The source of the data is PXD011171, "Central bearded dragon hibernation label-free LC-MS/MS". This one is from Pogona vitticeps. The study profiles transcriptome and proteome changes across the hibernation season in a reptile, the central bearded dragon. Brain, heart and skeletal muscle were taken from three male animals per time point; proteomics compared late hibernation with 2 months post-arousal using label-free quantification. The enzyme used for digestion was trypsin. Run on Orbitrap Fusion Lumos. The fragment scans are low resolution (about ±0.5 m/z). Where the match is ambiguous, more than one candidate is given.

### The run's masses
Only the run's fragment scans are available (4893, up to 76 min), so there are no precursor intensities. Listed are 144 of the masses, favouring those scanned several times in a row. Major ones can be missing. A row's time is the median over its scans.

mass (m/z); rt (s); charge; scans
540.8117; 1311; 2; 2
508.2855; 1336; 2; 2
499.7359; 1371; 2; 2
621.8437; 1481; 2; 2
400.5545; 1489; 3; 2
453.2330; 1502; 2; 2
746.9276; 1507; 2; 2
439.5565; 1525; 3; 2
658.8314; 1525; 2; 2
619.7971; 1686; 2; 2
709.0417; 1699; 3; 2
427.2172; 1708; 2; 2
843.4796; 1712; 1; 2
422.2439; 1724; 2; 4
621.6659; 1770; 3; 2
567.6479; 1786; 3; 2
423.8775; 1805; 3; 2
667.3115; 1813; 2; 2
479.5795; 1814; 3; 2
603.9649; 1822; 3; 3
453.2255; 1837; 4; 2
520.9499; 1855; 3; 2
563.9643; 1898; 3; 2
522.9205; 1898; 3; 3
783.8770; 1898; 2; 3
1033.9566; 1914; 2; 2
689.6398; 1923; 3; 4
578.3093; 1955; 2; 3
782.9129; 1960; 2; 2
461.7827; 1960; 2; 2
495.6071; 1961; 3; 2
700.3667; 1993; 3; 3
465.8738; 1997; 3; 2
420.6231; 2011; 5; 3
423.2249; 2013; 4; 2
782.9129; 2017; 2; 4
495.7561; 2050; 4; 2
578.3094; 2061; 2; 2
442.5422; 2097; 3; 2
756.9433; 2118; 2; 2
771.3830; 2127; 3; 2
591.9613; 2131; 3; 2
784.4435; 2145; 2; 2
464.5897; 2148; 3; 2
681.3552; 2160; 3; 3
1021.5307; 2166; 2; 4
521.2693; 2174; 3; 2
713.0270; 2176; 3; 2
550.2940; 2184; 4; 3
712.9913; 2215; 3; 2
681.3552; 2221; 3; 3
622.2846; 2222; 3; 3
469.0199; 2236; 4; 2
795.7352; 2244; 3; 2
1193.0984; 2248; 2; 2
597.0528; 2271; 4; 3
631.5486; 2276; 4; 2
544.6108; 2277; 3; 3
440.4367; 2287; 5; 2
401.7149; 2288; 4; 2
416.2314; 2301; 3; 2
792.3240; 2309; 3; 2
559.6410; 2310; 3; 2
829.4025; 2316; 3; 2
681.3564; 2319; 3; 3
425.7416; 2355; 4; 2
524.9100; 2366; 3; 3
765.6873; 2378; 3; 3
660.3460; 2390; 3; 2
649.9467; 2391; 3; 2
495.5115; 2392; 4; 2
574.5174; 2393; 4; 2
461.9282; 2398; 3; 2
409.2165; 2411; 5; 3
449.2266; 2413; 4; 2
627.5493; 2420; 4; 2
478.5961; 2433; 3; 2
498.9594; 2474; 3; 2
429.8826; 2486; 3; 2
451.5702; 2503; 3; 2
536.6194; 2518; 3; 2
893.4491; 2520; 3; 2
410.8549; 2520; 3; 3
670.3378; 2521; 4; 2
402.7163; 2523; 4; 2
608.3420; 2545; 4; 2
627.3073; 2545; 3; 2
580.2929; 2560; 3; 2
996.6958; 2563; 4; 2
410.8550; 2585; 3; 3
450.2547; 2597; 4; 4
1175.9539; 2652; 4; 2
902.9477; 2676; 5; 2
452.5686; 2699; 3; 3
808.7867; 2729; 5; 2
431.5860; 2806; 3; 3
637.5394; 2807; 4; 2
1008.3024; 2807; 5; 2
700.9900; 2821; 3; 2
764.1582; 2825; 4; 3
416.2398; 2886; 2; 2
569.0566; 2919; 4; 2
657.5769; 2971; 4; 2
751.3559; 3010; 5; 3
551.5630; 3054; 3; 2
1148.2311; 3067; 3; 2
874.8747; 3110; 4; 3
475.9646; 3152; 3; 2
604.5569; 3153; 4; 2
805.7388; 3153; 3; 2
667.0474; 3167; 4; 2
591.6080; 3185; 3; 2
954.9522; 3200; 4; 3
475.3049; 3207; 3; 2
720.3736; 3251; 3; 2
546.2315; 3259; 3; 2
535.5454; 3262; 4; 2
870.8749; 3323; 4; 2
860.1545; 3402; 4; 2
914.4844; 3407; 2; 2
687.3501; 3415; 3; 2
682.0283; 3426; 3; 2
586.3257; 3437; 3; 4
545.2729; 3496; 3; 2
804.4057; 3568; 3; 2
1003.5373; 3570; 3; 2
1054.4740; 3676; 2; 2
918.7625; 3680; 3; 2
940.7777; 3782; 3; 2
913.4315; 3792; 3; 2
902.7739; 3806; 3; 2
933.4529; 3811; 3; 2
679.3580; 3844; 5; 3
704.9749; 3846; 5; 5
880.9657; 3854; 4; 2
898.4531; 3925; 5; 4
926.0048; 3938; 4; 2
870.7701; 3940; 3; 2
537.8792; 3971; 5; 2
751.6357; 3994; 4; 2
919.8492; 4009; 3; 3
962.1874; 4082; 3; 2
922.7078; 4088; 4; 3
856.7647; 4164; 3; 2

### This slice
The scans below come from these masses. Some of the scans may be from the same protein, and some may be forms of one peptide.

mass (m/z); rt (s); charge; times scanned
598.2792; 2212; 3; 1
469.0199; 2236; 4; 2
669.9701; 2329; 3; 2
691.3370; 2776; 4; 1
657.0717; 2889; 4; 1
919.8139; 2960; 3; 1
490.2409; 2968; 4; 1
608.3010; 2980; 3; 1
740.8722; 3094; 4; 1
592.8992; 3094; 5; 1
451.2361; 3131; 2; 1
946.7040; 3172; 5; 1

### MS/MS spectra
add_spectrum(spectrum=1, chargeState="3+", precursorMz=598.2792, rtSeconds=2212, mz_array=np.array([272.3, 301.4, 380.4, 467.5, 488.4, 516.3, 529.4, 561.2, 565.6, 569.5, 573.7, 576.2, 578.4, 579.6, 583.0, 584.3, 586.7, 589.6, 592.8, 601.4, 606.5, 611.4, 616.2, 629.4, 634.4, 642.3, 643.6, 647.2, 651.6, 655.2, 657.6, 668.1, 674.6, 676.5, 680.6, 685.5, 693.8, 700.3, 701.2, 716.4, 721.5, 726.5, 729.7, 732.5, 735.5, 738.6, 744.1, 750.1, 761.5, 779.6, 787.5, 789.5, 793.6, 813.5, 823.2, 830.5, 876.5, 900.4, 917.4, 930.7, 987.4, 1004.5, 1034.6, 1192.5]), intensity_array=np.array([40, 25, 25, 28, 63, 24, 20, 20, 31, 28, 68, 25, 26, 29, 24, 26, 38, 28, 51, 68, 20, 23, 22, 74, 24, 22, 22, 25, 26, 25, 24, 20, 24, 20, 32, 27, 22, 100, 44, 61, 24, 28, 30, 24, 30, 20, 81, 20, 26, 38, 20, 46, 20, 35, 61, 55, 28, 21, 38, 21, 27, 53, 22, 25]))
Explained peaks: y(2) at 272.3; y(4) at 488.4; y(5) at 601.4; y(5) 2+ at 301.4; y(6) at 716.4; y(7) at 830.5; y(8) at 917.4; y(9) at 1004.5; y(10) 2+ at 583.0; y(15) 3+ at 569.5; b(5) at 516.3; b(6) at 629.4; b(7) at 789.5; b(8) at 876.5; b(11) at 1192.5; b(14) 2+ at 761.5; y(8)-NH3 at 900.4; b(6)-H2O at 611.4
Putative IDs: {"STRGNLC[Carbamidomethyl]SSNDLSEPR": "near certain, 99%"}
Source protein: alcohol dehydrogenase (LOC110091497, A0ABM5GK02)

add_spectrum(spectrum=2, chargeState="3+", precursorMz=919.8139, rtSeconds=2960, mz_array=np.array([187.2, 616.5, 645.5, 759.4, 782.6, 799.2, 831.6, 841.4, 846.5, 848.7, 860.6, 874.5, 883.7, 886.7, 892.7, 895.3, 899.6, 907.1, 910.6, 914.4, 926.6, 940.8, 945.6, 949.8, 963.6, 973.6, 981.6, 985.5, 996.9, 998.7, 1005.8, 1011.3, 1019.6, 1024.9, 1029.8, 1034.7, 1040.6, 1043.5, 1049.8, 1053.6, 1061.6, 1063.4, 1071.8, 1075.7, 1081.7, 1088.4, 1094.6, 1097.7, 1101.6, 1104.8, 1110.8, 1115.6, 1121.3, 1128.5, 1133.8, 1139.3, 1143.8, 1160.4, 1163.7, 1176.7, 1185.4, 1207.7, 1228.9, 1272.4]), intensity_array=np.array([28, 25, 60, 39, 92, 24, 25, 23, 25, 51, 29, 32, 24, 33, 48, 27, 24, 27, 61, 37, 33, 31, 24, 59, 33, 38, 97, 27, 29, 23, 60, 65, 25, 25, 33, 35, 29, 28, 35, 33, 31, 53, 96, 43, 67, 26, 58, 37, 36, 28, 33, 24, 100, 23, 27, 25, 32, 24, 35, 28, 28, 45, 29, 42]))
Explained peaks: y(6) at 645.5; y(7) at 782.6; y(8) at 910.6; y(9) at 981.6; y(10) at 1094.6; y(11) at 1207.7; y(14) 2+ at 799.2; y(17) 2+ at 949.8; y(19) 2+ at 1071.8; y(20) 2+ at 1121.3; y(21) 2+ at 1185.4; y(22) 2+ at 1228.9; y(23) 2+ at 1272.4; y(23) 3+ at 848.7; b(6) at 616.5; b(8) at 860.6; b(9) at 973.6; a(2) at 187.2; a(9) at 945.6
Putative IDs: {"TLSSKVEDLSTC[Carbamidomethyl]NDLIAKHGTALQR": "near certain, 99%"}
Source protein: Oxysterol-binding protein (OSBP, A0A6J0TPB3)

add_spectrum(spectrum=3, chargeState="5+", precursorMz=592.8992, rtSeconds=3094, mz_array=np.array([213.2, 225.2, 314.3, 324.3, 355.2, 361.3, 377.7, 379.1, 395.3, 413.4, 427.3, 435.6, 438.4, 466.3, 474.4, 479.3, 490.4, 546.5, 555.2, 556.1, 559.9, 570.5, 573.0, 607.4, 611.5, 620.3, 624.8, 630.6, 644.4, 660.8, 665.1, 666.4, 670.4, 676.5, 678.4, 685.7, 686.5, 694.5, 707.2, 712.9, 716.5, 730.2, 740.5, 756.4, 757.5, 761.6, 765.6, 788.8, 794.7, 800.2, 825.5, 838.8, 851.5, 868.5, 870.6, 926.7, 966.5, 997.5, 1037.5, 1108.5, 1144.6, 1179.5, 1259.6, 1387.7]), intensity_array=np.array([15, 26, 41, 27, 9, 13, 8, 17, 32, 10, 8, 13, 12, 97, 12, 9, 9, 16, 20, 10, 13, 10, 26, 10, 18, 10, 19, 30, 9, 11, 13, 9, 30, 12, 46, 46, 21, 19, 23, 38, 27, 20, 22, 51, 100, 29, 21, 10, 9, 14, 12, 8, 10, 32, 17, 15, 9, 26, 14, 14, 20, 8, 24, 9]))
Explained peaks: y(3) at 361.3; y(4) at 474.4; y(5) at 611.5; y(6) at 740.5; y(7) at 868.5; y(8) at 997.5; y(9) at 1144.6; y(9) 2+ at 573.0; y(10) at 1259.6; y(10) 2+ at 630.6; y(11) at 1387.7; y(11) 2+ at 694.5; y(13) 2+ at 765.6; y(16) 2+ at 926.7; y(17) 3+ at 670.4; y(18) 3+ at 712.9; y(20) 3+ at 800.2; b(2) at 225.2; b(3) at 324.3; b(4) at 395.3; b(5) at 466.3; b(7) at 678.4; b(8) at 825.5; b(8) 2+ at 413.4; b(13) 2+ at 716.5; b(16) 2+ or y(7)-NH3 at 851.5
Putative IDs: {"SHVAAPDFQRPPQAAQDFEQEHLTIK": "near certain, 99%"}
Source protein: Reticulon (RTN3, A0ABM5F440)

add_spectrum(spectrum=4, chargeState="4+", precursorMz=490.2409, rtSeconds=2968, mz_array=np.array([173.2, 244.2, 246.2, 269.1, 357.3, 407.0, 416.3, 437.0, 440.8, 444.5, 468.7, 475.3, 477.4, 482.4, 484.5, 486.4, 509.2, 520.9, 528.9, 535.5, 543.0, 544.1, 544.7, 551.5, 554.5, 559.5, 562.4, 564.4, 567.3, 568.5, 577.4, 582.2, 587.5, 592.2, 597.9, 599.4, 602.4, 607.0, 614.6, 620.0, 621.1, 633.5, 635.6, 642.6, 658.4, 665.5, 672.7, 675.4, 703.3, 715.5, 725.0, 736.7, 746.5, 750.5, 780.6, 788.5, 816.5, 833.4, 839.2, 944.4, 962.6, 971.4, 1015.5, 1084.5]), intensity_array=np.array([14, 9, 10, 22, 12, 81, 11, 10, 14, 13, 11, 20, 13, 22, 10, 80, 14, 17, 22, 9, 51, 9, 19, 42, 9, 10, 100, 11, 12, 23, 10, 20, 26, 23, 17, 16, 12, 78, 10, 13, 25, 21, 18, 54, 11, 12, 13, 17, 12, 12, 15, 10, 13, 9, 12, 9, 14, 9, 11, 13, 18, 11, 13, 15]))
Explained peaks: y(2) at 246.2; y(4) at 475.3; y(5) at 562.4; y(6) at 675.4; y(7) at 746.5; y(10) 2+ at 551.5; b(2) at 269.1; b(8) at 971.4; b(8) 2+ at 486.4; b(9) at 1084.5; b(9) 2+ at 543.0; b(10) 2+ at 607.0; b(11) 2+ at 642.6; y(6)-NH3 at 658.4; b(8)-H2O 2+ at 477.4; b(10)-H2O 2+ at 597.9
Putative IDs: {"MHSAYEHDIQALSTQVK": "near certain, 99%"}
Source protein: Spectrin beta chain (SPTBN2, A0ABM5F3V8)

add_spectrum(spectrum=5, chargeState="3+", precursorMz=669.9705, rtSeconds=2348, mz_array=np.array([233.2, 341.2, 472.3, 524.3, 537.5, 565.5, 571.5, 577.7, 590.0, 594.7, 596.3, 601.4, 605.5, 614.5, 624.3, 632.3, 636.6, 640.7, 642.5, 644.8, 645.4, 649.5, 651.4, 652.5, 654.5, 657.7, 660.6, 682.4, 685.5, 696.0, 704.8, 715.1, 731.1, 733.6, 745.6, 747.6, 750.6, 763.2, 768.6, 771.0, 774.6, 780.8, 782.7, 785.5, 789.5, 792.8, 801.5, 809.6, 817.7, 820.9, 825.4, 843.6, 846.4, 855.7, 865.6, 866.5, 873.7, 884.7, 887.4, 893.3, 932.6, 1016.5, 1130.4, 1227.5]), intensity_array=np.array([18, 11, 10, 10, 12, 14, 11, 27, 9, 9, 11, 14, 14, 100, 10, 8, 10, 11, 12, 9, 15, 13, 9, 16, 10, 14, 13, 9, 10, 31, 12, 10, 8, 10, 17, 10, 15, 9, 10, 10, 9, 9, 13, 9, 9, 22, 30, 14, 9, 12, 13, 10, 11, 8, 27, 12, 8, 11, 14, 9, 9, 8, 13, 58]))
Explained peaks: y(3) at 472.3; y(4) at 601.4; y(7) at 887.4; y(8) at 1016.5; y(9) 2+ at 537.5; y(10) at 1130.4; y(11) at 1227.5; y(11) 2+ at 614.5; y(12) 2+ at 696.0; a(2) at 233.2
Putative IDs: {"FIQQTYPGGESQAEHC[Carbamidomethyl]R": "near certain, 99%"}
Source protein: Programmed cell death 6-interacting protein isoform X1 (PDCD6IP, A0ABM5GQJ2)

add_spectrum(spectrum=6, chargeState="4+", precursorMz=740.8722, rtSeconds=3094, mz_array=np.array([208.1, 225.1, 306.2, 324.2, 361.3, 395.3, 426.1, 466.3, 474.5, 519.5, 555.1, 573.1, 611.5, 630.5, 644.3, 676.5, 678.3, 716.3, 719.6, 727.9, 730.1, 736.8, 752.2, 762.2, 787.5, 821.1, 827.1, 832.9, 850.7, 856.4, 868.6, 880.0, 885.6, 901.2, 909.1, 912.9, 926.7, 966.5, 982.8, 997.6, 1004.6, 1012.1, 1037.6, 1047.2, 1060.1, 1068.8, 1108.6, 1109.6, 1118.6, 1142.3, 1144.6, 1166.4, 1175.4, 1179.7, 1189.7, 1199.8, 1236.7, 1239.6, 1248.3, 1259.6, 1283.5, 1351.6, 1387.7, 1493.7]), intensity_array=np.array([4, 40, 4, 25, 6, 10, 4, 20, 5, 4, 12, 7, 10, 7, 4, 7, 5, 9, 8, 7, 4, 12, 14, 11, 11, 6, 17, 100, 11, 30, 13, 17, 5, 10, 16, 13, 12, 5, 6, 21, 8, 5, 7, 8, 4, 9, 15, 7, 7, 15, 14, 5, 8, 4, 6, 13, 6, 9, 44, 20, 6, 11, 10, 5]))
Same neutral mass as scan 3, in a different charge state and at about the same time. The peaks in common include scan 3's y(5), y(7), y(8), y(9), y(10), y(10) 2+, y(11) and y(16) 2+.
Explained peaks: y(3) at 361.3; y(4) at 474.5; y(5) at 611.5; y(7) at 868.6; y(8) at 997.6; y(9) at 1144.6; y(10) at 1259.6; y(10) 2+ at 630.5; y(11) at 1387.7; y(12) 2+ at 730.1; y(16) 2+ at 926.7; y(17) 2+ at 1004.6; y(18) 2+ at 1068.8; y(19) 2+ at 1142.3; y(20) 2+ at 1199.8; y(21) 2+ at 1248.3; y(22) 3+ at 856.4; y(23) 3+ at 880.0; y(24) 3+ at 912.9; b(2) at 225.1; b(3) at 324.2; b(4) at 395.3; b(5) at 466.3; b(7) at 678.3; b(10) at 1109.6; b(13) 2+ at 716.3; b(14) 2+ at 752.2; b(15) 2+ at 787.5; b(17) 2+ at 909.1; b(18) 2+ at 982.8; b(19) 2+ at 1047.2; b(21) 2+ at 1175.4; b(24) 2+ at 1351.6; b(24) 3+ at 901.2
Putative IDs: {"SHVAAPDFQRPPQAAQDFEQEHLTIK": "near certain, 99%"}
Source protein: Reticulon (RTN3, A0ABM5F440)

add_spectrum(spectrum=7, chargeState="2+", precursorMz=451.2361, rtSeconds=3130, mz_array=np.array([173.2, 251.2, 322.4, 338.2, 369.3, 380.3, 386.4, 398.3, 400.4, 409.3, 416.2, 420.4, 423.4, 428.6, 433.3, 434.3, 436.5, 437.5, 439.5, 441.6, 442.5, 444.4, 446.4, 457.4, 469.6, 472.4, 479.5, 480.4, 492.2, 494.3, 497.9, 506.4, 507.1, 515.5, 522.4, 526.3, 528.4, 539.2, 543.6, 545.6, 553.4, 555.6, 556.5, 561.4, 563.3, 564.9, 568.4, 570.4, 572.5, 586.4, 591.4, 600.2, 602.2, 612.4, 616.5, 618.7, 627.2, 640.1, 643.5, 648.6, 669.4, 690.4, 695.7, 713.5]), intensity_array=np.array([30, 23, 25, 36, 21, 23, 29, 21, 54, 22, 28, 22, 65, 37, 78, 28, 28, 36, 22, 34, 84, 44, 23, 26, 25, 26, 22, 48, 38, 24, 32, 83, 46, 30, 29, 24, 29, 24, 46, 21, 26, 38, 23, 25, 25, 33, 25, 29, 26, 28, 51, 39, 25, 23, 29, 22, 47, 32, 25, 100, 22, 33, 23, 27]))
Explained peaks: none made
Putative IDs: unassigned

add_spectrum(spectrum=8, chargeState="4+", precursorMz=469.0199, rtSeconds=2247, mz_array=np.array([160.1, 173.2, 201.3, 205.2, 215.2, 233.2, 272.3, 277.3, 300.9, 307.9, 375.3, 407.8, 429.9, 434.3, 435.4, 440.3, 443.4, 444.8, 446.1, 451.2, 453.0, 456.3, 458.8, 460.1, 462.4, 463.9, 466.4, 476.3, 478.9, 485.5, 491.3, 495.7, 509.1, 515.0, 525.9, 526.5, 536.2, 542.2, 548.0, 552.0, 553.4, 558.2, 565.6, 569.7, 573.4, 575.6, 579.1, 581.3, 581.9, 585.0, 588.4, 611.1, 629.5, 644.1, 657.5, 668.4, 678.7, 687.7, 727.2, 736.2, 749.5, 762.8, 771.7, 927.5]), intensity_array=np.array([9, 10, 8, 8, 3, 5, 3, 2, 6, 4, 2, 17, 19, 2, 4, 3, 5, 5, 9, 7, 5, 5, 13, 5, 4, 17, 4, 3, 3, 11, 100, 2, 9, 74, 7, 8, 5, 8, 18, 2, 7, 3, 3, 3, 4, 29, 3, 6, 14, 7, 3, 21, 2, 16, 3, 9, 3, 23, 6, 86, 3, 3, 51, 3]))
Explained peaks: y(4) at 456.3; y(5) at 553.4; y(8) 2+ at 476.3; y(9) 2+ at 525.9; y(10) 2+ at 575.6; y(11) 2+ at 644.1; y(11) 3+ at 429.9; y(12) 2+ at 687.7; y(12) 3+ at 458.8; y(13) 2+ at 736.2; y(13) 3+ at 491.3; y(14) 2+ at 771.7; y(14) 3+ at 515.0; y(15) 3+ at 548.0; b(2) at 233.2; a(2) at 205.2
Putative IDs: {"MTVAPSHVVRKNPPLAR": "near certain, 99%"}
Source protein: Microtubule-associated protein RP/EB family member 3 isoform X1 (MAPRE3, A0ABM5F8L7)

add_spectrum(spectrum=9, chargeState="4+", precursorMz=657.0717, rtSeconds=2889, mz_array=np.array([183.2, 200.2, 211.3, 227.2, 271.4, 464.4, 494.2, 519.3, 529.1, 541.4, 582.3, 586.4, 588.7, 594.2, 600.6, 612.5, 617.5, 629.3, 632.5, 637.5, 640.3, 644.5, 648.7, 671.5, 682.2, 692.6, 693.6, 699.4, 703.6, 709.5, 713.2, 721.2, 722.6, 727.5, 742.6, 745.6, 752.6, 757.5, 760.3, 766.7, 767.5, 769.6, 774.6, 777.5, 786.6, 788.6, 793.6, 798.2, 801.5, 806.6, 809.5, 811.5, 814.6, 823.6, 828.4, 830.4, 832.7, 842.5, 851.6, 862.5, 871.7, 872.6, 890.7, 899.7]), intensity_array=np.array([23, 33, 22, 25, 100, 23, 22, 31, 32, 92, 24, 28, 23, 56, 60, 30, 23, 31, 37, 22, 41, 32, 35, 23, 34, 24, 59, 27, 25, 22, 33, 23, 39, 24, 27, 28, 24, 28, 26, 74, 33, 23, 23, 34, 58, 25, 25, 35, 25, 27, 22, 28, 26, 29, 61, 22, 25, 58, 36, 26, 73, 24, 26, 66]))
Explained peaks: y(4) at 541.4; y(7) at 814.6; y(8) 2+ at 464.4; y(13) 2+ at 786.6; y(15) 2+ at 899.7; y(19) 3+ at 766.7; b(2) at 200.2; b(5) at 586.4; b(6) at 699.4; b(7) at 828.4; b(12) 2+ at 721.2; b(2)-NH3 at 183.2; b(7)-NH3 at 811.5; a(6) at 671.5
Putative IDs: {"AKEQELEPEEQEEELASDPRLR": "near certain, 99%"}
Source protein: Microfibrillar-associated protein 1 (MFAP1, A0ABM5EXS1)

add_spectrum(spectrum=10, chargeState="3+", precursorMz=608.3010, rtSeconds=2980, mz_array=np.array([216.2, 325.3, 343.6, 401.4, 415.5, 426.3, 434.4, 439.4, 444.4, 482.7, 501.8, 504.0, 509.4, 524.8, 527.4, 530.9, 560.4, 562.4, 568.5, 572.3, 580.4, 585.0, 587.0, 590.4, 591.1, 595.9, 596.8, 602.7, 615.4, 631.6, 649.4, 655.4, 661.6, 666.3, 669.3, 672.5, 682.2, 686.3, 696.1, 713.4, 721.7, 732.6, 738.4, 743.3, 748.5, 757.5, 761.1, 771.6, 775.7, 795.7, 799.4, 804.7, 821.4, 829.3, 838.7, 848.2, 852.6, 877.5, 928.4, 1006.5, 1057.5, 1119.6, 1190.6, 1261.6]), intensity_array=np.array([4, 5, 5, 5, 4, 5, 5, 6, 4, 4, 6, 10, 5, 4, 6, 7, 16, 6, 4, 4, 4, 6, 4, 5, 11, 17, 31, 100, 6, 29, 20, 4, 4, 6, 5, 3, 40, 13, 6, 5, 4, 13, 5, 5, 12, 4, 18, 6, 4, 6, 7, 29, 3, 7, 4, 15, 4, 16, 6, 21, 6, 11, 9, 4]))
Explained peaks: y(4) at 562.4; y(5) at 649.4; y(5) 2+ at 325.3; y(6) at 748.5; y(7) at 877.5; y(8) at 1006.5; y(8) 2+ at 504.0; y(9) at 1119.6; y(9) 2+ at 560.4; y(10) at 1190.6; y(10) 2+ at 595.9; y(12) 2+ at 682.2; y(13) 2+ at 732.6; y(14) 2+ at 761.1; y(15) 2+ at 804.7; y(16) 2+ at 848.2; b(2) at 216.2; b(7)-H2O at 615.4; b(9)-H2O at 799.4; b(10)-H2O at 928.4; b(11)-H2O at 1057.5; y(11) 2+ or b(13) 2+ at 631.6; b(8)-H2O or b(14)-H2O 2+ at 686.3; prec-H2O 3+ at 602.7
Putative IDs: {"QSSGTTAALEEVSKC[Carbamidomethyl]VR": "near certain, 99%"}
Source protein: Reticulon (RTN3, A0ABM5F440)

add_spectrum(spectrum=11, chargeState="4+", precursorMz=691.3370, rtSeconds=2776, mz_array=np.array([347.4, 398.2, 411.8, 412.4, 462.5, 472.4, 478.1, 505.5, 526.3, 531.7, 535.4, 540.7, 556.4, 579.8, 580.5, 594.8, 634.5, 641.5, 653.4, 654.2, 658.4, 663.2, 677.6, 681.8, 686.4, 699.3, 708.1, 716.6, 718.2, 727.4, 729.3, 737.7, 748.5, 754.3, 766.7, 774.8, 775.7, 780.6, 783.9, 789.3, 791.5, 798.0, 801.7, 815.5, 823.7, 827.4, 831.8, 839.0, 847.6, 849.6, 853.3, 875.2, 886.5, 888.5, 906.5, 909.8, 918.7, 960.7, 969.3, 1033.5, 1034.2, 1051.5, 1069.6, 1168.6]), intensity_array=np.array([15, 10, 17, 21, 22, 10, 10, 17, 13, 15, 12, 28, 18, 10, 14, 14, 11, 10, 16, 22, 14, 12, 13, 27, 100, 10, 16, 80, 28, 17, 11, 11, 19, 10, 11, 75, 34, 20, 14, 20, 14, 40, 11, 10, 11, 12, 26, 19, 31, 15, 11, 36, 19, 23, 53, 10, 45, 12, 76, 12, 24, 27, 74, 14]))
Explained peaks: y(5) at 505.5; y(6) at 634.5; y(7) at 748.5; y(8) at 849.6; y(9) at 906.5; y(10) at 1069.6; y(11) at 1168.6; b(11) 2+ at 594.8; b(13) 2+ at 716.6; b(14) 2+ at 798.0; b(15) 2+ at 847.6; y(9)-H2O at 888.5; y(19) 2+ or y(10)-H2O at 1051.5
Putative IDs: {"KAGKEFIDGQNQDYVYGTNESLGTK": "near certain, 99%"}
Source protein: Reticulon (RTN3, A0ABM5F440)

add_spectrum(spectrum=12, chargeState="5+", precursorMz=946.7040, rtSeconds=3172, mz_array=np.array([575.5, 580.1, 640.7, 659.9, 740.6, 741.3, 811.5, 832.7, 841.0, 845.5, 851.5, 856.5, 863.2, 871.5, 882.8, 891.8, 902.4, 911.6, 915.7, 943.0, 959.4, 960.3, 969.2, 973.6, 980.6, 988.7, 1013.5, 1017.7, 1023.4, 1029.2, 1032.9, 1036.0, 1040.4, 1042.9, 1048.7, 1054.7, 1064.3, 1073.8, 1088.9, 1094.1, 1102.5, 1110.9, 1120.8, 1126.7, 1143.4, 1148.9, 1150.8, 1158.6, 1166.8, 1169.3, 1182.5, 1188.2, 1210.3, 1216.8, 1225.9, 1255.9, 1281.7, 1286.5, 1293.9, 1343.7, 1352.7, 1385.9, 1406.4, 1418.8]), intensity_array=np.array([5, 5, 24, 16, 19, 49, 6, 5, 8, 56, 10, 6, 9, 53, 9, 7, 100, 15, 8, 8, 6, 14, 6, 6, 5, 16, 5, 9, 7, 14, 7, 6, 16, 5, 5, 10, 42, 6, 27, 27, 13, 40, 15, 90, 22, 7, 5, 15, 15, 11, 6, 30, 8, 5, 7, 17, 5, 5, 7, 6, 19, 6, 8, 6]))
Explained peaks: none made
Putative IDs: no reliable match

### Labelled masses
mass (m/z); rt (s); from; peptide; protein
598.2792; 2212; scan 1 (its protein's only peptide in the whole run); STRGNLC[Carbamidomethyl]SSNDLSEPR; alcohol dehydrogenase (A0ABM5GK02) (rests on one peptide)
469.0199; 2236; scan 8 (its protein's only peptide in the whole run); MTVAPSHVVRKNPPLAR; MAPRE3 (rests on one peptide)
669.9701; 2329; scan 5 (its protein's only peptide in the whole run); FIQQTYPGGESQAEHC[Carbamidomethyl]R; PDCD6IP (rests on one peptide)
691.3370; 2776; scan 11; KAGKEFIDGQNQDYVYGTNESLGTK; RTN3
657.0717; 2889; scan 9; AKEQELEPEEQEEELASDPRLR; MFAP1
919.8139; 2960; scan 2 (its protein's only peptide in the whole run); TLSSKVEDLSTC[Carbamidomethyl]NDLIAKHGTALQR; OSBP (rests on one peptide)
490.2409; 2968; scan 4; MHSAYEHDIQALSTQVK; SPTBN2
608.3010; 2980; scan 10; QSSGTTAALEEVSKC[Carbamidomethyl]VR; RTN3
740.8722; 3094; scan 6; SHVAAPDFQRPPQAAQDFEQEHLTIK; RTN3
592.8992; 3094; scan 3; SHVAAPDFQRPPQAAQDFEQEHLTIK; RTN3
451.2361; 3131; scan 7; unknown; -
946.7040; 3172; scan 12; unknown; -

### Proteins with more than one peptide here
- Scans 3, 6, 10 and 11: 3 peptides of Reticulon (RTN3, A0ABM5F440). These scans cover residues 47-71, 241-257 and 553-578 of its 871 residues.